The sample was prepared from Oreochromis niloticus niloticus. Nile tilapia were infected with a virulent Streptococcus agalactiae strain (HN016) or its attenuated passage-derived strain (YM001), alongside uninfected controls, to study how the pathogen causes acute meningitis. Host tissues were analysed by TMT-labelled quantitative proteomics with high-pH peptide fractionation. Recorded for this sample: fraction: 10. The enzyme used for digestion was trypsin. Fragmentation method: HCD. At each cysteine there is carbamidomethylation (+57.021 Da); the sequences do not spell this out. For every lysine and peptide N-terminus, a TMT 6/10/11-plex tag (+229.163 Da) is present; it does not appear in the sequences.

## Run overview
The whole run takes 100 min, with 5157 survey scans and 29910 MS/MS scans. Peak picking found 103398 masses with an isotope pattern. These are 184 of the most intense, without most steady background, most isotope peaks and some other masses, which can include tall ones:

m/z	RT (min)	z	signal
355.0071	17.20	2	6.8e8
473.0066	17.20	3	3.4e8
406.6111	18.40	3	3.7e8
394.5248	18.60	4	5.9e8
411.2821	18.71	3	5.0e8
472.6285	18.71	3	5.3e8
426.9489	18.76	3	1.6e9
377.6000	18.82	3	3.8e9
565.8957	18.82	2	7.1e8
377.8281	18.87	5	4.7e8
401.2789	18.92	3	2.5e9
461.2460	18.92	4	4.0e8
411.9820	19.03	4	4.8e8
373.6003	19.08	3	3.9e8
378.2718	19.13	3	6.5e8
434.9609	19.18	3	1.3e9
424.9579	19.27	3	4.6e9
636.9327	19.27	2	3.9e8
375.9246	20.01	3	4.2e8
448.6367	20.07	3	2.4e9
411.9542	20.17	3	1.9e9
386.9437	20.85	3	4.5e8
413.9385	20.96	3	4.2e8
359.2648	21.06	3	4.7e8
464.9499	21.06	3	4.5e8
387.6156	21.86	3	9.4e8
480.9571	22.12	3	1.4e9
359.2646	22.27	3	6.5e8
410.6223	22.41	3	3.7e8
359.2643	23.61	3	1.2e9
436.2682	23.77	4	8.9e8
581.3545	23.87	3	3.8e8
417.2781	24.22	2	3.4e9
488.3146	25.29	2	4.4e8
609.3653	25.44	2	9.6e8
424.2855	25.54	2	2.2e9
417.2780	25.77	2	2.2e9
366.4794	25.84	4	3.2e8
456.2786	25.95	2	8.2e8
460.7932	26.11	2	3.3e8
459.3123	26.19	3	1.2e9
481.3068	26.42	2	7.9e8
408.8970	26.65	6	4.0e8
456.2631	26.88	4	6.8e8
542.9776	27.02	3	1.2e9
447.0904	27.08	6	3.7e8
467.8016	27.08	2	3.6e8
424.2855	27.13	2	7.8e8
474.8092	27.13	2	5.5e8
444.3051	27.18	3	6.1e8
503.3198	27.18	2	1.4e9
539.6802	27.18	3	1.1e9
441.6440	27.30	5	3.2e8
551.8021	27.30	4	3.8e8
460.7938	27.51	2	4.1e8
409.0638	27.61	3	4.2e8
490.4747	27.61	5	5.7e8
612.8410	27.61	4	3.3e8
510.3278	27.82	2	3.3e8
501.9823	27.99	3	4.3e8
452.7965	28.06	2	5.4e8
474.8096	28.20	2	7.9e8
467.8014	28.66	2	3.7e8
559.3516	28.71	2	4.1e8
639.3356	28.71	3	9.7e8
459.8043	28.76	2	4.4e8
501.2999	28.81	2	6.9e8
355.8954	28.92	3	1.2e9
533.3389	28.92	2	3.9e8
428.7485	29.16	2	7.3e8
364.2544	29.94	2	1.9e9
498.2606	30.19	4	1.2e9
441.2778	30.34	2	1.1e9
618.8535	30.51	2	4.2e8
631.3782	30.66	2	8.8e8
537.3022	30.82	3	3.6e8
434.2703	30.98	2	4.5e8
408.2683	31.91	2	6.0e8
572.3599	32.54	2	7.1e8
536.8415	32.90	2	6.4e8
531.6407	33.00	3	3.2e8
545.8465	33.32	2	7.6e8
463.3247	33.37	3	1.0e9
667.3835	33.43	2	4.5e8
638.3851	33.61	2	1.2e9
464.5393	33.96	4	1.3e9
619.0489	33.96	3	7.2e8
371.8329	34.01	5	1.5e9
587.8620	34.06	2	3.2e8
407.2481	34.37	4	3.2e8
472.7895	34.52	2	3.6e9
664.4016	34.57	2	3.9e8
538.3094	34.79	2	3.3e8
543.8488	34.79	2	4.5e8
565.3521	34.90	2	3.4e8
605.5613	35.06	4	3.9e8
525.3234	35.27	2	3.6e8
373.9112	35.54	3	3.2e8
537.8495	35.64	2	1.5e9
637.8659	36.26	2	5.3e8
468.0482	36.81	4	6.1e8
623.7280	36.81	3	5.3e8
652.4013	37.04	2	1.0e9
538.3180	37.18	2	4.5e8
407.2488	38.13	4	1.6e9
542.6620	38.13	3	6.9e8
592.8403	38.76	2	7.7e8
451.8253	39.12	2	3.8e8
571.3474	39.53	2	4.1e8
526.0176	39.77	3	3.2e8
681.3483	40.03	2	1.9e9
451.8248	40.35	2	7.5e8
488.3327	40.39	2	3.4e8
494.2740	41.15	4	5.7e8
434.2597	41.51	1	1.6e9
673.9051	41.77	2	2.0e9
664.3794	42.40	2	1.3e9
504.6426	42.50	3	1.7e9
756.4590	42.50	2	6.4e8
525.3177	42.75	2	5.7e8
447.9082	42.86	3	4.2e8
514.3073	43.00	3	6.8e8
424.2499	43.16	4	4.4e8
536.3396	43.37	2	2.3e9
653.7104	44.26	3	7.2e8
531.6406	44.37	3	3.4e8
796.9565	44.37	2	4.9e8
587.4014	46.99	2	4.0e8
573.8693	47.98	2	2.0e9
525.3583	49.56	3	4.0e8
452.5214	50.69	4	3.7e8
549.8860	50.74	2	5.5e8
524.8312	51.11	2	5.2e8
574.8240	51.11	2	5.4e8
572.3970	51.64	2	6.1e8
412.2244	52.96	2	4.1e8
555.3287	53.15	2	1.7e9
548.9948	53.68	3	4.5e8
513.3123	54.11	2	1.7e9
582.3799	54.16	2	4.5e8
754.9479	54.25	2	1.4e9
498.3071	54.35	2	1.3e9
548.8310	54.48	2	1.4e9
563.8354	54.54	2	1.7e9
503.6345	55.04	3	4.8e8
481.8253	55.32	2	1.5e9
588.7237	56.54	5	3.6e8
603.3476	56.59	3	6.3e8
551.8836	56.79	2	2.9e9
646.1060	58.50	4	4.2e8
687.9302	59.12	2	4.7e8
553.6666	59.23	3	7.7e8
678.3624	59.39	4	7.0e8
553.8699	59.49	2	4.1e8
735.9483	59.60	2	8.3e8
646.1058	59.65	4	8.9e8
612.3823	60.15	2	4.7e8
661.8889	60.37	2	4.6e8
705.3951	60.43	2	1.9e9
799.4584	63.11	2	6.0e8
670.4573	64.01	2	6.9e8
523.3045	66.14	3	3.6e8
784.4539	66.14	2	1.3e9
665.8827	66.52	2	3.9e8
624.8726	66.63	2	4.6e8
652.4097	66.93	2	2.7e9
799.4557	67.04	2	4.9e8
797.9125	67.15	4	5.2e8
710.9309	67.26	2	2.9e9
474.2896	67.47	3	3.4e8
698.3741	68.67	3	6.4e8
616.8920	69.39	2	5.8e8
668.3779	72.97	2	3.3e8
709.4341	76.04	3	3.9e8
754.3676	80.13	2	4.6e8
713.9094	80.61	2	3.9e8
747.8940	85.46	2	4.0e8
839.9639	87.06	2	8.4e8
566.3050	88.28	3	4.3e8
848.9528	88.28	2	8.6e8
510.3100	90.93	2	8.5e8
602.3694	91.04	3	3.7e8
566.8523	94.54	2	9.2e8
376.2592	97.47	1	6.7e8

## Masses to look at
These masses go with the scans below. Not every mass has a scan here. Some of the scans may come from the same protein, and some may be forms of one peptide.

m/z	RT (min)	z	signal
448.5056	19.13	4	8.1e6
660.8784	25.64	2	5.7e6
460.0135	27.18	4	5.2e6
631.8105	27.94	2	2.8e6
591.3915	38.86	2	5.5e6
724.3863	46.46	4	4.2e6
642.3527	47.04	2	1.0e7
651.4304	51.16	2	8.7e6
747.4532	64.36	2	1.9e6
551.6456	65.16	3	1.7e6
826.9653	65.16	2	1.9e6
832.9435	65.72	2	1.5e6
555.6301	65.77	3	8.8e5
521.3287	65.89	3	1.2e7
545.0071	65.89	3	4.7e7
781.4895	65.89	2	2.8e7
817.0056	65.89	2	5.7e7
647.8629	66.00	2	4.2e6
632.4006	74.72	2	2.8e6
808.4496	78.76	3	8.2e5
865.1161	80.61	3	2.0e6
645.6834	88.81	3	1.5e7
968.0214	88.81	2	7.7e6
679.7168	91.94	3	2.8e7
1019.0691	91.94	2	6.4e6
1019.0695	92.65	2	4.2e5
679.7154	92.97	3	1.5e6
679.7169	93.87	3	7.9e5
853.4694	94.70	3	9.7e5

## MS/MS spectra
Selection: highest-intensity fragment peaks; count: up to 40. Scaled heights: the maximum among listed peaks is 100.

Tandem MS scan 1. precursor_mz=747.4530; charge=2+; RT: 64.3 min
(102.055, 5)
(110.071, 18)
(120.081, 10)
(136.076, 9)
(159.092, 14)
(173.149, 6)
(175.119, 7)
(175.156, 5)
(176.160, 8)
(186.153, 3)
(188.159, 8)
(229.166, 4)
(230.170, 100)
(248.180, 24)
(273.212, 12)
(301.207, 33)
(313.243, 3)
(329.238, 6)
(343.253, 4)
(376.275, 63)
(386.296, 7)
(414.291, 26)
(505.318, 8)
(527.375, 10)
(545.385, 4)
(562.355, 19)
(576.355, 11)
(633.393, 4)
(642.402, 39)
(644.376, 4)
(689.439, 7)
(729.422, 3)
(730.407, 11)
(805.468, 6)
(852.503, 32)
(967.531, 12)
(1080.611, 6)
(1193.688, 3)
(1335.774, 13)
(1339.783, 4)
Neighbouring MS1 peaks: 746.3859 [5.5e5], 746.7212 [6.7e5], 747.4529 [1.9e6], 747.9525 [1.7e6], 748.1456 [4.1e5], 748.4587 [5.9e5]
Fragment assignments: 230.170 = tag ion, 376.275 = y1, 642.402 = b4, 301.207 = b1, 852.503 = y5, 414.291 = b2, 967.531 = y6, 273.212 = a1, 576.355 = y3, 527.375 = b3, 136.076 = imm(Y), 505.318 = y2, 386.296 = a2, 689.439 = y4, 805.468 = b5, 1080.611 = y7, 102.055 = imm(E), 1193.688 = y8
Candidate sequences: {"AILN(deam)YLAEK": "60%", "AILN(deam)YIAEK": "40%"}
The sequence fits with Ile and with Leu.

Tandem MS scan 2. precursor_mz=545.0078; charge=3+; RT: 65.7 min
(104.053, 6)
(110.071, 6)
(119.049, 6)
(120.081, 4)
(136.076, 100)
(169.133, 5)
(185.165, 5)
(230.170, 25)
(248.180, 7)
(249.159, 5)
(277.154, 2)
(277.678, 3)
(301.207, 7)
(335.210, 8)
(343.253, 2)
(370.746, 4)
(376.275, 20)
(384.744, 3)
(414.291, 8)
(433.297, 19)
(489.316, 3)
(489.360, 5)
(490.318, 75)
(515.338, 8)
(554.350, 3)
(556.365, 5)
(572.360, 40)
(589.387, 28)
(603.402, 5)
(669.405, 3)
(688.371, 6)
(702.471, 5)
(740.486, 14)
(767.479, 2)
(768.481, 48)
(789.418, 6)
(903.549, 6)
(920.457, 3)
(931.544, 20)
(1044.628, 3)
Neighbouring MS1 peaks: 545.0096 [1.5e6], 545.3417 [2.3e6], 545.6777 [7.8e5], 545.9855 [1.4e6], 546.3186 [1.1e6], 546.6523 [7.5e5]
Fragment assignments: 136.076 = imm(Y), 490.318 = y3, 768.481 = b6, 572.360 = b4, 589.387 = y4, 230.170 = tag ion, 931.544 = b7, 376.275 = y1, 433.297 = y2, 740.486 = a6, 515.338 = b3, 414.291 = b2, 301.207 = b1, 903.549 = a7, 249.159 = YL-CO internal, 702.471 = y5, 1044.628 = b8, 554.350 = b4-H2O, 277.154 = YL internal
Candidate sequences: {"ALTGPVYLVGGK": "99%"}

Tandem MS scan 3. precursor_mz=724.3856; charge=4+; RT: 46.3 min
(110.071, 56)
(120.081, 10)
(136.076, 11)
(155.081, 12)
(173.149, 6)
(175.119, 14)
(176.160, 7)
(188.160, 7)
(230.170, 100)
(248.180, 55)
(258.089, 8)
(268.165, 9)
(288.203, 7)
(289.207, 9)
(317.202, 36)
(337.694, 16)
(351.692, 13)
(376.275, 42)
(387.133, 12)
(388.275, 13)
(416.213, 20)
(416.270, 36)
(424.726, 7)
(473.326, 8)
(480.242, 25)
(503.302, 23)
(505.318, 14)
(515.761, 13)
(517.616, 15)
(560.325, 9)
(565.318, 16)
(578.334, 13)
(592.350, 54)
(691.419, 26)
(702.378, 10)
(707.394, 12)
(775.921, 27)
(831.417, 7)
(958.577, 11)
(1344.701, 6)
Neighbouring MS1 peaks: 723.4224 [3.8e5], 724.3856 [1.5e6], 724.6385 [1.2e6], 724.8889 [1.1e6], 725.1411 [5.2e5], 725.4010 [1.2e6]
Fragment assignments: 230.170 = tag ion, 110.071 = imm(H), 592.350 = y3, 376.275 = y1, 775.921 = b9^2+, 691.419 = y4, 480.242 = b6^2+, 416.213 = b5^2+, 565.318 = b3, 517.616 = b9^3+, 505.318 = y2, 351.692 = b4^2+, 515.761 = b7^2+, 155.081 = PG internal, 387.133 = PCE internal, 136.076 = imm(Y), 958.577 = y7, 120.081 = imm(F), 702.378 = b4, 268.165 = PGL internal, 258.089 = PC internal, 831.417 = b5, 1344.701 = y10
Candidate sequences: {"FTSHEQAYKPCEPGLVSEK": "99%"}

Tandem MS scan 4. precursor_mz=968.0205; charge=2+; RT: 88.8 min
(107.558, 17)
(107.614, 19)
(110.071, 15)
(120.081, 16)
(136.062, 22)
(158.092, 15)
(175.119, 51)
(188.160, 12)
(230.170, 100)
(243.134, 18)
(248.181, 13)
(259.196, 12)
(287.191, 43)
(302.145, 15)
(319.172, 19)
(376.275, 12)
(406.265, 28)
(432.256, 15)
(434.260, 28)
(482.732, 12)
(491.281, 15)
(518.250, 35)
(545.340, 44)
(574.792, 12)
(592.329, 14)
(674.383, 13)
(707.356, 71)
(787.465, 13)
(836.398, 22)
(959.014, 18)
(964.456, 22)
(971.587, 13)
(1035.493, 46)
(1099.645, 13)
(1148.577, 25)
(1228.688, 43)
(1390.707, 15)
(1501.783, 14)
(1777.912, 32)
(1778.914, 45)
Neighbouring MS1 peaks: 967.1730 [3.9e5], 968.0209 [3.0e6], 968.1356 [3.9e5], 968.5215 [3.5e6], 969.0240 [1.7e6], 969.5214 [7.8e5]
Fragment assignments: 230.170 = tag ion, 707.356 = b5, 175.119 = y1, 1035.493 = b8, 545.340 = y5, 1228.688 = y11, 287.191 = b1, 434.260 = b2, 406.265 = a2, 1148.577 = b9, 836.398 = b6, 964.456 = b7, 319.172 = y3, 243.134 = IE internal, 959.014 = p-H2O^2+, 120.081 = imm(F), 158.092 = y1-NH3, 302.145 = y3-NH3, 491.281 = b3, 1390.707 = b11, 432.256 = y4, 592.329 = b4, 1501.783 = y14, 787.465 = y7, 971.587 = y9, 674.383 = y6, 1099.645 = y10, 259.196 = a1
Candidate sequences: {"GFGTDEQAIIELLGSR": "99%"}

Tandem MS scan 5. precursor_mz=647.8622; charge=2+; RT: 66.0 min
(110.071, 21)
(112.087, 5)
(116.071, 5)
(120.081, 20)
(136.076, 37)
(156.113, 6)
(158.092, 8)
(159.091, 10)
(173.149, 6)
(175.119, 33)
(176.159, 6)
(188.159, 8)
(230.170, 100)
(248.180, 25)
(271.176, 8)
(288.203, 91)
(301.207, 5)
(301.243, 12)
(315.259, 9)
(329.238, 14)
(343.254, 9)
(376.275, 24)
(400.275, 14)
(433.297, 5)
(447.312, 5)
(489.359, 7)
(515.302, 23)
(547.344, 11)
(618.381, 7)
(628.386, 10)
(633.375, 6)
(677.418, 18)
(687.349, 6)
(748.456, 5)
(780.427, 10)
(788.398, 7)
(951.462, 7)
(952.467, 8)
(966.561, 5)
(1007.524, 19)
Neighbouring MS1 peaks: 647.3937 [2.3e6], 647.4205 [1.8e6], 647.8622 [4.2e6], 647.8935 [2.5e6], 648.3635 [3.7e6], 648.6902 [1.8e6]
Fragment assignments: 230.170 = tag ion, 288.203 = y2, 136.076 = imm(Y), 175.119 = y1, 515.302 = b3, 1007.524 = b7, 400.275 = b2, 628.386 = b4, 780.427 = y6, 343.254 = b1, 315.259 = a1, 158.092 = y1-NH3, 271.176 = y2-NH3, 952.467 = y8, 112.087 = imm(R-NH3)
Candidate sequences: {"IGDLYTDLR": "99%"}
Probably mixed in: SPASDTYIVFGEAK, charge 3, m/z 648.36; its peaks: 376.275 = y1, 447.312 = y2, 633.375 = y4, 687.349 = b5, 788.398 = b6, 951.462 = b7

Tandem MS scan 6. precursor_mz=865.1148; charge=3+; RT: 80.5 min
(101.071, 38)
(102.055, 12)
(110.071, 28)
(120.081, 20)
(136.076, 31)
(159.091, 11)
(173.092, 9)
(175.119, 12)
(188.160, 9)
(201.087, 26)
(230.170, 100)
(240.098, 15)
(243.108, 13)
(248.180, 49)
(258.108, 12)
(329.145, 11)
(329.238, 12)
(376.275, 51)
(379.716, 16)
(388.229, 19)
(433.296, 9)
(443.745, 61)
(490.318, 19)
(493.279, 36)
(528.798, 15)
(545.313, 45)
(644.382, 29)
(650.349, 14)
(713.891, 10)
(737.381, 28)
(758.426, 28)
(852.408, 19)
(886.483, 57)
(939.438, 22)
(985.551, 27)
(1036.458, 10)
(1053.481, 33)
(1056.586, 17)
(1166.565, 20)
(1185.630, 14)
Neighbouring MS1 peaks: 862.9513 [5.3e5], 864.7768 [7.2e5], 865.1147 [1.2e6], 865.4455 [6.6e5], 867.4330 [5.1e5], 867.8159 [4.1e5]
Fragment assignments: 230.170 = tag ion, 886.483 = b6, 376.275 = y1, 545.313 = b3, 101.071 = imm(Q), 1053.481 = y7, 644.382 = b4, 737.381 = y4, 758.426 = b5, 985.551 = b7, 201.087 = AE internal, 939.438 = y6, 1166.565 = y8, 490.318 = y2, 852.408 = y5, 1056.586 = b8, 240.098 = EQ-H2O internal, 1185.630 = b9, 650.349 = y3, 243.108 = NQ internal, 329.238 = b1, 102.055 = imm(E), 258.108 = EQ internal, 329.145 = DVN internal, 1036.458 = y7-NH3, 173.092 = AE-CO internal
Candidate sequences: {"VTDVNQVAEQLLNSDSCNK isolated at M+1": "99%"}

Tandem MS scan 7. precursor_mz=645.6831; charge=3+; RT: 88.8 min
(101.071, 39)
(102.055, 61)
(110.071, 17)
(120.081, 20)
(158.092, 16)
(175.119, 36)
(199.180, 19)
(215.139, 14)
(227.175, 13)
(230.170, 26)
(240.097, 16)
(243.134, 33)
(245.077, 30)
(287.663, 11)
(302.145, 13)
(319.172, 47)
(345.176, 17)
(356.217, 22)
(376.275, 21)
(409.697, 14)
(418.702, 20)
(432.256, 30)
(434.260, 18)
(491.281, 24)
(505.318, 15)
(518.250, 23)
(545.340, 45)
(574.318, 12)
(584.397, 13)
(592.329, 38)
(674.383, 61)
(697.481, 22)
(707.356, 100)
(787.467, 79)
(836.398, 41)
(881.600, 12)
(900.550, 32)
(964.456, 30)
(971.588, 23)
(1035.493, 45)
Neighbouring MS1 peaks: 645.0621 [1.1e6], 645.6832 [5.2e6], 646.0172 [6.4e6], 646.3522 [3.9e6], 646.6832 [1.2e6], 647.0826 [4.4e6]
Same neutral mass as scan 4, in a different charge state and at about the same time. Shared peaks include scan 4's b8, y1, y3, y4, y5, y6, y7 and y9.
Fragment assignments: 707.356 = b5, 787.467 = y7, 102.055 = imm(E), 674.383 = y6, 319.172 = y3, 1035.493 = b8, 545.340 = y5, 836.398 = b6, 101.071 = imm(Q), 592.329 = b4, 175.119 = y1, 243.134 = IE internal, 900.550 = y8, 964.456 = b7, 245.077 = DE internal, 432.256 = y4, 230.170 = tag ion, 491.281 = b3, 971.588 = y9, 356.217 = IIE internal, 120.081 = imm(F), 199.180 = II-CO internal, 434.260 = b2, 158.092 = y1-NH3, 215.139 = IE-CO internal, 227.175 = II internal, 302.145 = y3-NH3, 574.318 = b4-H2O
Candidate sequences: {"GFGTDEQAIIELLGSR": "99%"}

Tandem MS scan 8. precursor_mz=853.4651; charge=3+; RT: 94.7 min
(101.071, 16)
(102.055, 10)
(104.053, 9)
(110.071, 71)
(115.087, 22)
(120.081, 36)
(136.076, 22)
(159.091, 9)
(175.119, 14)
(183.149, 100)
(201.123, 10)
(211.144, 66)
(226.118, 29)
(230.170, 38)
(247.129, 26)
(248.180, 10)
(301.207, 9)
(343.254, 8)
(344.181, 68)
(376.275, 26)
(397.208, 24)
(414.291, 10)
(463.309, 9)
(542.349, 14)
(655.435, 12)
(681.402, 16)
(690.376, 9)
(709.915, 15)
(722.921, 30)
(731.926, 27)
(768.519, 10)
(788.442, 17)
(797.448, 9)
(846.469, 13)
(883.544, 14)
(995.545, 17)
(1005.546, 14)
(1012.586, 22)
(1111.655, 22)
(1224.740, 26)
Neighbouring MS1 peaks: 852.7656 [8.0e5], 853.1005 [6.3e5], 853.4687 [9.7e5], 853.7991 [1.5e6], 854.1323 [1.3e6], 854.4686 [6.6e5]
Fragment assignments: 183.149 = PI-CO internal, 110.071 = imm(H), 344.181 = y3, 211.144 = PI internal, 230.170 = tag ion, 722.921 = b11-H2O^2+, 226.118 = PQ internal, 731.926 = b11^2+, 1224.740 = b9, 247.129 = y2, 397.208 = PIAD internal, 1012.586 = b7, 1111.655 = b8, 788.442 = b12-H2O^2+, 995.545 = b16^2+, 101.071 = imm(Q), 681.402 = b10^2+, 883.544 = b6, 542.349 = b3, 655.435 = b4, 768.519 = b5, 414.291 = b2, 102.055 = imm(E), 797.448 = b12^2+, 301.207 = b1, 104.053 = imm(M)
Candidate sequences: {"ALQLLDEVLHTMPIADPQPLD": "99%"}

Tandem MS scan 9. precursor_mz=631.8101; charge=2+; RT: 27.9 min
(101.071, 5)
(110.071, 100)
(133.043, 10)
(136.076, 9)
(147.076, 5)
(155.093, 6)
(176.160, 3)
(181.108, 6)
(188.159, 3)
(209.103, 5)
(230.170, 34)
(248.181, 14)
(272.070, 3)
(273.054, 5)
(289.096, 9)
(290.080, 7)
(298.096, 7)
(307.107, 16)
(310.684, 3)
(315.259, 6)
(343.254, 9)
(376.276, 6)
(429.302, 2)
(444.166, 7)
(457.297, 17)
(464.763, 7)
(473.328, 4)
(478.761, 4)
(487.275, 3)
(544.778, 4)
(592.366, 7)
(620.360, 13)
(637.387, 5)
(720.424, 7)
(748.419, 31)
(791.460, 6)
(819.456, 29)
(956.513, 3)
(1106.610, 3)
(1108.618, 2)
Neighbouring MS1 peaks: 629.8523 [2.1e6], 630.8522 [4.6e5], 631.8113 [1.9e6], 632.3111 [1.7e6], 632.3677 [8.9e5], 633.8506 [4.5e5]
Fragment assignments: 110.071 = imm(H), 230.170 = tag ion, 748.419 = b4, 819.456 = b5, 457.297 = b2, 307.107 = y2, 620.360 = b3, 133.043 = imm(C(cam)), 289.096 = y2-H2O, 343.254 = b1, 136.076 = imm(Y), 298.096 = HC internal, 720.424 = a4, 444.166 = y3, 290.080 = y2-NH3, 592.366 = a3, 181.108 = AH-CO internal, 791.460 = a5, 315.259 = a1, 147.076 = y1, 101.071 = imm(Q), 209.103 = AH internal, 478.761 = b6^2+, 956.513 = b6, 429.302 = a2
Candidate sequences: {"LNYQAHCQ": "99%"}

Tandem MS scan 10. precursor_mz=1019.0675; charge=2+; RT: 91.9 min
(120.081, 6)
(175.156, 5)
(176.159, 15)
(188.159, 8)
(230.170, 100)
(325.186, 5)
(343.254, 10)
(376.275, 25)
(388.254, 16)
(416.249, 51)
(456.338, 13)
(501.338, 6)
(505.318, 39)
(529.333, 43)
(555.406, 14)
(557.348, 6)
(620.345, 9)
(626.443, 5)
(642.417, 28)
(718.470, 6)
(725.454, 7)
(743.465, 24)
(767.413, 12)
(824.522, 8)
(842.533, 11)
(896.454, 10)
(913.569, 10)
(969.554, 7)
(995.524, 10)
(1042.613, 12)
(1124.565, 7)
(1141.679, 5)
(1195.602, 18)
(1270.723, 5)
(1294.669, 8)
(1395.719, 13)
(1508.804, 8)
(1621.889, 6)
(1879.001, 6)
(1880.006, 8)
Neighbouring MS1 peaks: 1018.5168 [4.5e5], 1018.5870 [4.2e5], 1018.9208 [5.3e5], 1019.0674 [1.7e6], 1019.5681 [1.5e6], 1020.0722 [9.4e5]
Fragment assignments: 230.170 = tag ion, 416.249 = b1, 529.333 = b2, 505.318 = y2, 642.417 = b3, 376.275 = y1, 743.465 = b4, 1195.602 = y8, 388.254 = a1, 1395.719 = y10, 767.413 = y4, 1042.613 = b7, 842.533 = b5, 896.454 = y5, 913.569 = b6, 995.524 = y6, 620.345 = y3, 824.522 = b5-H2O, 1294.669 = y9, 1508.804 = y11, 1124.565 = y7, 725.454 = b4-H2O, 120.081 = imm(F), 1621.889 = y12, 501.338 = a2, 1141.679 = b8, 1270.723 = b9
Candidate sequences: {"WLLTVAEVEFDEK": "99%"}

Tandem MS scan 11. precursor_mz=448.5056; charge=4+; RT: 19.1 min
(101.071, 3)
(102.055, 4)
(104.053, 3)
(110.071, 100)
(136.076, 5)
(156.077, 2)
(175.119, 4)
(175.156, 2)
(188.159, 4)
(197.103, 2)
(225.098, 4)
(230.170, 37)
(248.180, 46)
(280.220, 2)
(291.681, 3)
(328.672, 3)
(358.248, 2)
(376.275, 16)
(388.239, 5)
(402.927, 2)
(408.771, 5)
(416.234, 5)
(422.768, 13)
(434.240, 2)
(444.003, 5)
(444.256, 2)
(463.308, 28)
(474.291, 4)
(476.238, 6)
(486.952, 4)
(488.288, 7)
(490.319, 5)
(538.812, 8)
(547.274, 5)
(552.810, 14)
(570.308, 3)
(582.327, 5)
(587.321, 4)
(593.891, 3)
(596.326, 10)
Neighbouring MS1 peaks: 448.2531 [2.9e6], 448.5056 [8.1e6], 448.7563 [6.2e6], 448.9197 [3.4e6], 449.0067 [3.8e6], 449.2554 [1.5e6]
Fragment assignments: 110.071 = imm(H), 230.170 = tag ion, 463.308 = y2, 376.275 = y1, 552.810 = b5^2+, 422.768 = b3^2+, 596.326 = b6^2+, 488.288 = b4^2+, 444.003 = p-H2O^4+, 587.321 = b6-H2O^2+, 225.098 = SH internal, 102.055 = imm(E), 101.071 = imm(Q), 291.681 = y3-H2O^2+, 104.053 = imm(M), 444.256 = p-H2O^4+ isotope, 197.103 = SH-CO internal, 358.248 = b2^2+
Candidate sequences: {"KQEMESHSK": "99%"}

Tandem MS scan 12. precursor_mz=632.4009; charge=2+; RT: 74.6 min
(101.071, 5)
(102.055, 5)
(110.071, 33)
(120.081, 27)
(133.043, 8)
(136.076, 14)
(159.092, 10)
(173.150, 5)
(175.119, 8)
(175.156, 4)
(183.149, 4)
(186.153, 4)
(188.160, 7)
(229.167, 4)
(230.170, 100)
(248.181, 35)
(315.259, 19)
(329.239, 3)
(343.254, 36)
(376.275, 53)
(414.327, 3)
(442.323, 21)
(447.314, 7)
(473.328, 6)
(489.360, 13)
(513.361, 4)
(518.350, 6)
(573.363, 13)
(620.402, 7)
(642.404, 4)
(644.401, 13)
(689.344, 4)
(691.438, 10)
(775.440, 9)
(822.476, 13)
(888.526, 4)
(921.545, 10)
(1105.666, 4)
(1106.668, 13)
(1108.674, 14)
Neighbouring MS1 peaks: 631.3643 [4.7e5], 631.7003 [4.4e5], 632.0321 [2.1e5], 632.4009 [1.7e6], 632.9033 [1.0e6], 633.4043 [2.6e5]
Fragment assignments: 230.170 = tag ion, 376.275 = y1, 343.254 = b1, 442.323 = b2, 315.259 = a1, 573.363 = b3, 489.360 = y2, 822.476 = y5, 644.401 = b4, 921.545 = y6, 691.438 = y4, 775.440 = b5, 620.402 = y3, 888.526 = b6, 414.327 = a2
Candidate sequences: {"LVMAMLK": "99%"}

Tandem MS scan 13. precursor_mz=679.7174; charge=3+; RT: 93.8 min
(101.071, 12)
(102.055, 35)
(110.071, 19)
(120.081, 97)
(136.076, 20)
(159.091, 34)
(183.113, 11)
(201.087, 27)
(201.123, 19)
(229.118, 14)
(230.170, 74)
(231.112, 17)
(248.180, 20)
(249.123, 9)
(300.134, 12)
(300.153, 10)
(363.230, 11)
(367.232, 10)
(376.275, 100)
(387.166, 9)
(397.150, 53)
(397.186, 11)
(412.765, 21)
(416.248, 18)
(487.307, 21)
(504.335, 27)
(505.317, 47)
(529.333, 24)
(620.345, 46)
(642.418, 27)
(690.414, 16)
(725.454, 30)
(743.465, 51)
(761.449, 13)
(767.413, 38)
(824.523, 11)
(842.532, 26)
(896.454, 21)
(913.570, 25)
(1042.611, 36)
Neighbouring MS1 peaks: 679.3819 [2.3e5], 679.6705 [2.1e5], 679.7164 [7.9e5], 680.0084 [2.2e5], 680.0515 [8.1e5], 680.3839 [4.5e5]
The same neutral mass as scan 10, in a different charge state, but 2 min later. Shared peaks include that scan's b5, b6, b7, y1, y2, y3, y4 and y5.
Fragment assignments: 376.275 = y1, 120.081 = imm(F), 230.170 = tag ion, 743.465 = b4, 505.317 = y2, 620.345 = y3, 767.413 = y4, 1042.611 = b7, 102.055 = imm(E), 159.091 = imm(W), 725.454 = b4-H2O, 201.087 = AE internal, 642.418 = b3, 842.532 = b5, 913.570 = b6, 529.333 = b2, 896.454 = y5, 487.307 = y2-H2O, 201.123 = TV internal, 416.248 = b1, 229.118 = EV internal, 824.523 = b5-H2O, 183.113 = TV-H2O internal, 300.153 = VAE internal
Candidate sequences: {"WLLTVAEVEFDEK": "99%"}

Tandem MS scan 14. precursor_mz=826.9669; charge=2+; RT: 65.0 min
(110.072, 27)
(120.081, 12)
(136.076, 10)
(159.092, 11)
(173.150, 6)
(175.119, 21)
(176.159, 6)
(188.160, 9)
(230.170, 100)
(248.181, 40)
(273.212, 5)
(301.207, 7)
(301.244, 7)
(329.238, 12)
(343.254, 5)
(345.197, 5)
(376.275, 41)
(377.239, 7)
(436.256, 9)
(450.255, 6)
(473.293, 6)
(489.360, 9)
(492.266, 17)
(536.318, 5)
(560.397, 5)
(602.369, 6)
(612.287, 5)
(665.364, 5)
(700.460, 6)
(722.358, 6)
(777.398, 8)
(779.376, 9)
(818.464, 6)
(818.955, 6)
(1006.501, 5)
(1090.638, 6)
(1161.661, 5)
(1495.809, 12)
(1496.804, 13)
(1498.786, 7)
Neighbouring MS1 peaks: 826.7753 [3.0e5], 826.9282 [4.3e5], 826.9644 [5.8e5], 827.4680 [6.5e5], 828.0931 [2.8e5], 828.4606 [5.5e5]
Fragment assignments: 230.170 = tag ion, 376.275 = y1, 492.266 = b2, 120.081 = imm(F), 779.376 = b5, 489.360 = y2, 377.239 = b1, 1090.638 = y8, 560.397 = y3, 1161.661 = y9, 1006.501 = b7
Candidate sequences: {"FDASELNSAIK": "99%"}

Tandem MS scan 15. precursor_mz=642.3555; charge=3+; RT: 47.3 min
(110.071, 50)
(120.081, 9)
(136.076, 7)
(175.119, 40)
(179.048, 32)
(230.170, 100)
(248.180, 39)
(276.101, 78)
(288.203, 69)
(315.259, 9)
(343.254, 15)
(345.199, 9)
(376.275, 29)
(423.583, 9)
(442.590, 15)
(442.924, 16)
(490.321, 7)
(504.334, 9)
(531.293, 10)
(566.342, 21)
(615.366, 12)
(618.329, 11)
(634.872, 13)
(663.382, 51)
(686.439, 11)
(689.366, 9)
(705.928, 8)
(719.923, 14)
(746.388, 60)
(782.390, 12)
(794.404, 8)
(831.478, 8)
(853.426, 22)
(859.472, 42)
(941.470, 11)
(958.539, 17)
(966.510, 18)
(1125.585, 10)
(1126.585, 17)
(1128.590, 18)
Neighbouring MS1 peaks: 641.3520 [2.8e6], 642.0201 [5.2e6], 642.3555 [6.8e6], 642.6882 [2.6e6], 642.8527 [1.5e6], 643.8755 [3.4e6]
Fragment assignments: 230.170 = tag ion, 288.203 = y2, 746.388 = b6, 110.071 = imm(H), 859.472 = b7, 175.119 = y1, 853.426 = y7, 966.510 = y8, 958.539 = b8, 782.390 = y6, 618.329 = b4, 531.293 = b3, 689.366 = b5, 345.199 = b1, 831.478 = a7
Candidate sequences: {"DVSSAGLVIANHQDIR isolated at M+1": "99%"}

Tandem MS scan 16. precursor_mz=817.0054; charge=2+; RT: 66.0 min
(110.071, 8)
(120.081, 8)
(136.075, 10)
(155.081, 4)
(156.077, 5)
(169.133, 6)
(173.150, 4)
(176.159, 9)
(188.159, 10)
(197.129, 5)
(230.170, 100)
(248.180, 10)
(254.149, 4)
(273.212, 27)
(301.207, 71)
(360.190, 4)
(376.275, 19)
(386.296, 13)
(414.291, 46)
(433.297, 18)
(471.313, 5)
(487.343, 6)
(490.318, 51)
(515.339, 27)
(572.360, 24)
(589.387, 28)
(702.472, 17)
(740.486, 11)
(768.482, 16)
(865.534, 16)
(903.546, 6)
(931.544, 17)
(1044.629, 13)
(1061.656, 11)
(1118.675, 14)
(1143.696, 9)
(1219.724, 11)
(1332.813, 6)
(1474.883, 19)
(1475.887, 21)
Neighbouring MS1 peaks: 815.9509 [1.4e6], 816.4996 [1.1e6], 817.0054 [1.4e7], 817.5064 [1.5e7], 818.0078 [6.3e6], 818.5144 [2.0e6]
The same neutral mass as scan 2, in a different charge state and at about the same time. Shared peaks include that scan's b6, b7, b8, y1, y2, y3, y4 and y5.
Fragment assignments: 230.170 = tag ion, 301.207 = b1, 490.318 = y3, 414.291 = b2, 589.387 = y4, 515.339 = b3, 273.212 = a1, 572.360 = b4, 376.275 = y1, 433.297 = y2, 702.472 = y5, 931.544 = b7, 768.482 = b6, 865.534 = y6, 1118.675 = y9, 1044.629 = b8, 386.296 = a2, 740.486 = a6, 1061.656 = y8, 1219.724 = y10, 136.075 = imm(Y), 1143.696 = b9, 487.343 = a3, 169.133 = PV-CO internal, 903.546 = a7, 1332.813 = y11, 197.129 = PV internal, 360.190 = PVY internal, 254.149 = GPV internal, 155.081 = GP internal
Candidate sequences: {"ALTGPVYLVGGK": "99%"}

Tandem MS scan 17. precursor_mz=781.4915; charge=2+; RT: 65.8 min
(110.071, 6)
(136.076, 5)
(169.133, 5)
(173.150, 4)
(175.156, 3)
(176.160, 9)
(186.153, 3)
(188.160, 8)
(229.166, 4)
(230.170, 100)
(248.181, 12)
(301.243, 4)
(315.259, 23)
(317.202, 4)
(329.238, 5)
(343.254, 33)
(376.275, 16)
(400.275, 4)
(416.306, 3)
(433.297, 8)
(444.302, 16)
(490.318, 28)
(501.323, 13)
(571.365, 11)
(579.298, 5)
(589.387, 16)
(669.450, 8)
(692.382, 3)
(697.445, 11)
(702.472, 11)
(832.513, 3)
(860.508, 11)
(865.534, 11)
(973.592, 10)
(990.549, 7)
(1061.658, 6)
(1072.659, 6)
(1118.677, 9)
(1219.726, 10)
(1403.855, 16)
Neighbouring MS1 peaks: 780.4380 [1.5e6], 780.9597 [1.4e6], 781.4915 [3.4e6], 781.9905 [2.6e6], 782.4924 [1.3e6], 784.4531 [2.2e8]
Relative to scan 16, the neutral mass is about 71.03 Da lighter. The two peak together, so the shorter may have broken off the longer in the ion source. Shared peaks include scan 16's y2, y3, y4, y5, y6, y8, y9 and y10. Moved by the same mass: scan 16's b2 to 343.254 (b1 here), b3 to 444.302 (b2 here), b4 to 501.323 (b3 here), b6 to 697.445 (b5 here), b7 to 860.508 (b6 here).
Fragment assignments: 230.170 = tag ion, 343.254 = b1, 490.318 = y3, 315.259 = a1, 376.275 = y1, 589.387 = y4, 444.302 = b2, 501.323 = b3, 702.472 = y5, 860.508 = b6, 697.445 = b5, 865.534 = y6, 1219.726 = y10, 973.592 = b7, 1118.677 = y9, 669.450 = a5, 433.297 = y2, 1072.659 = b8, 1061.658 = y8, 136.076 = imm(Y), 832.513 = a6, 416.306 = a2
Candidate sequences: {"LTGPVYLVGGK": "99%"}

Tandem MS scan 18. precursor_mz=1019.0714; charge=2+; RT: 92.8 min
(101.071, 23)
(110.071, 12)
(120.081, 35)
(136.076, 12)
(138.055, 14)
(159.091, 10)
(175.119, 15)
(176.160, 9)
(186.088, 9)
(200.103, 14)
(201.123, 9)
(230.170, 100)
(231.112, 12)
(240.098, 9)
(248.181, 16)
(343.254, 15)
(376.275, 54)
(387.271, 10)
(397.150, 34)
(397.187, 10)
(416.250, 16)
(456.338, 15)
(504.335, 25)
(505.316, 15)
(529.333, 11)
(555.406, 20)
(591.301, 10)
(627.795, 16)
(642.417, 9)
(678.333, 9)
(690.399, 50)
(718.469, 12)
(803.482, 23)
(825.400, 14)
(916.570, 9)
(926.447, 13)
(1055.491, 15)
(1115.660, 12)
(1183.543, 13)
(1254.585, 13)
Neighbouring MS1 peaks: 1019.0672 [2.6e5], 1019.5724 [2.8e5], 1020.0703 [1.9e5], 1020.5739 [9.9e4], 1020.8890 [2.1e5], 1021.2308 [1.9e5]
The same neutral mass as scan 13, in a different charge state. Shared peaks include scan 13's b1, b2, b3, y1 and y2.
Fragment assignments: 230.170 = tag ion, 376.275 = y1, 120.081 = imm(F), 416.250 = b1, 505.316 = y2, 529.333 = b2, 159.091 = imm(W), 642.417 = b3
Candidate sequences: {"WLLTVAEVEFDEK": "90%"}

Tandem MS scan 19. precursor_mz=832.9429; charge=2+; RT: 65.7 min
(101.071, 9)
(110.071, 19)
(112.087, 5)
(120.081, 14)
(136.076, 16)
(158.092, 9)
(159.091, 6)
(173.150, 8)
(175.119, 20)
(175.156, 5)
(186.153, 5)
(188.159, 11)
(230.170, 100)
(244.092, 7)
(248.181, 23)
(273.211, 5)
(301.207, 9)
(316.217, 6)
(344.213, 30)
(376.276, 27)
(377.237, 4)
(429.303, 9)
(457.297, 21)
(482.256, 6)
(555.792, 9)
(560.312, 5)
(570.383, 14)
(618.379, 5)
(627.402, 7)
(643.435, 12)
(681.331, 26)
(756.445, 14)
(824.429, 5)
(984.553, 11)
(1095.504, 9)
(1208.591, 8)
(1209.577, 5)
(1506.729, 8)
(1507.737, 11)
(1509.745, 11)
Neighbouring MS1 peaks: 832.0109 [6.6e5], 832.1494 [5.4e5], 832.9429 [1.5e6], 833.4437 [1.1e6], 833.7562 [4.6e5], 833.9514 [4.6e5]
Fragment assignments: 230.170 = tag ion, 344.213 = b1, 681.331 = y5, 457.297 = b2, 175.119 = y1, 136.076 = imm(Y), 570.383 = b3, 756.445 = b5, 984.553 = b7, 429.303 = a2, 101.071 = imm(Q), 158.092 = y1-NH3, 1095.504 = y9, 1208.591 = y10, 627.402 = b4, 316.217 = a1, 824.429 = p-NH3^2+, 112.087 = imm(R-NH3)
Candidate sequences: {"NLLGEIDQQYSR": "99%"}

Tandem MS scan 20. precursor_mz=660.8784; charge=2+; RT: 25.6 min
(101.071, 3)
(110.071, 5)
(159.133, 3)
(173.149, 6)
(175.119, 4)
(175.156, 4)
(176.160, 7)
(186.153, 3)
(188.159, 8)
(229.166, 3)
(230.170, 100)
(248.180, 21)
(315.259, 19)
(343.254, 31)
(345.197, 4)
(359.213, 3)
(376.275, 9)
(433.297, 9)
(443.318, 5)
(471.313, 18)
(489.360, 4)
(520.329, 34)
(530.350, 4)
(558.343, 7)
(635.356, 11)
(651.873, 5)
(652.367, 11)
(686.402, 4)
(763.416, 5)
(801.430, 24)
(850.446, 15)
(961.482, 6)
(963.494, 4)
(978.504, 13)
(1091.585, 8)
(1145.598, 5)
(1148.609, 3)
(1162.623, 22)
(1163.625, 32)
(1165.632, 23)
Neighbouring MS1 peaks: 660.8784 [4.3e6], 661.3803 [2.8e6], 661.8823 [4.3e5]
Fragment assignments: 230.170 = tag ion, 520.329 = y3, 343.254 = b1, 801.430 = b5, 315.259 = a1, 471.313 = b2, 850.446 = y6, 978.504 = y7, 635.356 = y4, 652.367 = p-NH3^2+, 433.297 = y2, 376.275 = y1, 558.343 = b3, 961.482 = y7-NH3, 763.416 = y5, 651.873 = p-H2O^2+, 443.318 = a2, 686.402 = b4, 530.350 = a3, 101.071 = imm(Q)
Candidate sequences: {"LQSQDSGK": "99%"}

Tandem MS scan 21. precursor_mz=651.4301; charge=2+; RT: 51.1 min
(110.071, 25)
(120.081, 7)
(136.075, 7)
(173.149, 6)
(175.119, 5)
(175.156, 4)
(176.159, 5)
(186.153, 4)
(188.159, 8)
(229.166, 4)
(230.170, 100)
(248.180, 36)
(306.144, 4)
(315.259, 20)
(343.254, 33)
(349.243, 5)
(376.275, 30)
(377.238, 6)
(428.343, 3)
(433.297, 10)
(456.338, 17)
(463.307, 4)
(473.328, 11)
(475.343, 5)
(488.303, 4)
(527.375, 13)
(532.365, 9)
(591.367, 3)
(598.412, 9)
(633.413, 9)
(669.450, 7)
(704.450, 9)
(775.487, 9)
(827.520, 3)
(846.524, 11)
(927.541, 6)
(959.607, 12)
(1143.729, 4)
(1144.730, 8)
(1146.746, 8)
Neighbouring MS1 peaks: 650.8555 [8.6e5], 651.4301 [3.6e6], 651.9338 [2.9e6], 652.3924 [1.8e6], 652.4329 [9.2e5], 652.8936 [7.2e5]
Fragment assignments: 230.170 = tag ion, 343.254 = b1, 376.275 = y1, 315.259 = a1, 456.338 = b2, 527.375 = b3, 959.607 = y8, 846.524 = y7, 598.412 = b4, 532.365 = y3, 704.450 = y5, 633.413 = y4, 775.487 = y6, 669.450 = b5, 475.343 = y2, 428.343 = a2, 827.520 = b7
Candidate sequences: {"IIAAATGVK": "99%"}

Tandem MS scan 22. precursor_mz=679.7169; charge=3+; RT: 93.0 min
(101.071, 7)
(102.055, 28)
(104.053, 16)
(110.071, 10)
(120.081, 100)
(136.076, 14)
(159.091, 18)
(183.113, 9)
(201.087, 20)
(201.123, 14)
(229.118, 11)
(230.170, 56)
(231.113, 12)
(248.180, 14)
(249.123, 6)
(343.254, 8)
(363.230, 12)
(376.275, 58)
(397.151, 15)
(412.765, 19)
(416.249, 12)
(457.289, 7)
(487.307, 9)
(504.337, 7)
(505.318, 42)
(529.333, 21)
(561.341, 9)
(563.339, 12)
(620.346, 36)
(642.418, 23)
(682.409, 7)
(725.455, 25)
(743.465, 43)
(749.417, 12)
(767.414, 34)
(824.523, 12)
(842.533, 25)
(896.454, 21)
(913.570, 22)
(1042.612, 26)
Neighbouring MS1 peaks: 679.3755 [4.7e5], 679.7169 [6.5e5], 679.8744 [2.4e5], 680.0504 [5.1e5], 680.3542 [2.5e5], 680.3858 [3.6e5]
Same neutral mass as scan 18, at another charge and at about the same time. Recurring here: that scan's b1, b2, b3, y1 and y2.
Fragment assignments: 120.081 = imm(F), 376.275 = y1, 230.170 = tag ion, 743.465 = b4, 505.318 = y2, 620.346 = y3, 767.414 = y4, 102.055 = imm(E), 1042.612 = b7, 725.455 = b4-H2O, 842.533 = b5, 642.418 = b3, 913.570 = b6, 896.454 = y5, 529.333 = b2, 201.087 = AE internal, 159.091 = imm(W), 201.123 = TV internal, 416.249 = b1, 824.523 = b5-H2O, 229.118 = EV internal, 487.307 = y2-H2O, 183.113 = TV-H2O internal
Candidate sequences: {"WLLTVAEVEFDEK": "99%"}

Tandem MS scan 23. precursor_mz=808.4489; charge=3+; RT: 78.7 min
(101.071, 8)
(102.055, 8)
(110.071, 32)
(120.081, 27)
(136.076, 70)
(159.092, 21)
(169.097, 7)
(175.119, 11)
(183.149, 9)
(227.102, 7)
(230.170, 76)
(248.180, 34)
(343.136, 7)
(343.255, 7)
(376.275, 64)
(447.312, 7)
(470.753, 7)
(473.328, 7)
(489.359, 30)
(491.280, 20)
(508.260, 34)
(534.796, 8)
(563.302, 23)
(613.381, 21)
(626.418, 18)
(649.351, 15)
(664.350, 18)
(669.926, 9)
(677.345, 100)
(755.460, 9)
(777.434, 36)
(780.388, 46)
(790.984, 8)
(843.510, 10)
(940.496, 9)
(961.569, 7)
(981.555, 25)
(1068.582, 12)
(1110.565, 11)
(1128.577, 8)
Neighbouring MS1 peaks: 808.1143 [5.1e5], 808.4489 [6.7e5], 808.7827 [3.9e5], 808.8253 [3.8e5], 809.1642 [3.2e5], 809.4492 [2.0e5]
Fragment assignments: 230.170 = tag ion, 136.076 = imm(Y), 376.275 = y1, 777.434 = b5, 508.260 = b2, 110.071 = imm(H), 489.359 = y2, 981.555 = y6, 491.280 = y6^2+, 664.350 = b4, 626.418 = y3, 1068.582 = y7, 1110.565 = b8-H2O, 755.460 = y4, 940.496 = b6, 1128.577 = b8, 102.055 = imm(E), 534.796 = y7^2+, 227.102 = PE internal
Candidate sequences: {"YN(deam)GVLYSTLLSPEEHLK isolated at M+1": "85%", "another sequence or form": "15%"}

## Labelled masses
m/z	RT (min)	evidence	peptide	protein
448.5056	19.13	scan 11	KQEMESHSK	SPTBN2
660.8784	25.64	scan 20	LQSQDSGK	SPTBN2
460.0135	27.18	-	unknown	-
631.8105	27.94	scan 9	LNYQAHCQ	SULT6B1
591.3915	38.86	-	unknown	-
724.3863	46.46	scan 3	FTSHEQAYKPCEPGLVSEK	SPTBN2
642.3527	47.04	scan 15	DVSSAGLVIANHQDIR isolated at M+1	SPTBN2
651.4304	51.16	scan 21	IIAAATGVK	SULT6B1
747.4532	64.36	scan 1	AILN(deam)YLAEK (I or L uncertain)	Glutathione S-transferase (A0A669EXM3)
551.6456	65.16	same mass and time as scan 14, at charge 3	FDASELNSAIK	ANXA11
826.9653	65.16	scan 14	FDASELNSAIK	ANXA11
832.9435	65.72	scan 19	NLLGEIDQQYSR	STAT3
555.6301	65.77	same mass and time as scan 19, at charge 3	NLLGEIDQQYSR	STAT3
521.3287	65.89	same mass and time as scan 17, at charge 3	LTGPVYLVGGK	Glutathione S-transferase (A0A669EXM3)
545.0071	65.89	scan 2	ALTGPVYLVGGK	Glutathione S-transferase (A0A669EXM3)
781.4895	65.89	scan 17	LTGPVYLVGGK	Glutathione S-transferase (A0A669EXM3)
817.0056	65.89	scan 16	ALTGPVYLVGGK	Glutathione S-transferase (A0A669EXM3)
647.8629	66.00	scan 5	IGDLYTDLR	SPTBN2
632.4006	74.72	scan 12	LVMAMLK	ANXA11
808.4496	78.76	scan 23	YN(deam)GVLYSTLLSPEEHLK isolated at M+1	SULT6B1
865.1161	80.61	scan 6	VTDVNQVAEQLLNSDSCNK isolated at M+1	SPTBN2
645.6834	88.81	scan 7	GFGTDEQAIIELLGSR	ANXA11
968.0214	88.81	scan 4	GFGTDEQAIIELLGSR	ANXA11
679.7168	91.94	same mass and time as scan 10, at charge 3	WLLTVAEVEFDEK	Glutathione S-transferase (A0A669EXM3)
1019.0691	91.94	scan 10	WLLTVAEVEFDEK	Glutathione S-transferase (A0A669EXM3)
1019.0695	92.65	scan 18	WLLTVAEVEFDEK	Glutathione S-transferase (A0A669EXM3)
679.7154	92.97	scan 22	WLLTVAEVEFDEK	Glutathione S-transferase (A0A669EXM3)
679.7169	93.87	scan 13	WLLTVAEVEFDEK	Glutathione S-transferase (A0A669EXM3)
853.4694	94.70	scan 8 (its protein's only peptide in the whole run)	ALQLLDEVLHTMPIADPQPLD	SMAD4 (rests on one peptide)

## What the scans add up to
- Scans 1, 2, 10, 13, 16, 17, 18 and 22: 4 peptides of Glutathione S-transferase (LOC100707162, A0A669EXM3). These scans cover residues 107-119, 156-164 and 223-234 of its 336 residues.
- Scans 3, 5, 6, 11, 15 and 20: 6 peptides of Spectrin beta chain (SPTBN2, A0A669F186). These scans cover residues 110-118, 586-593, 629-647, 939-957, 1975-1990 and 2228-2236 of its 2383 residues.
- Scans 4, 7, 12 and 14: 3 peptides of Annexin (ANXA11, A0A669DEX5). These scans cover residues 280-295, 330-336 and 341-351 of its 570 residues.
- Scans 9, 21 and 23: 3 peptides of Sulfotransferase (SULT6B1, A0A669CMN7). These scans cover residues 29-45, 77-85 and 294-301 of its 301 residues.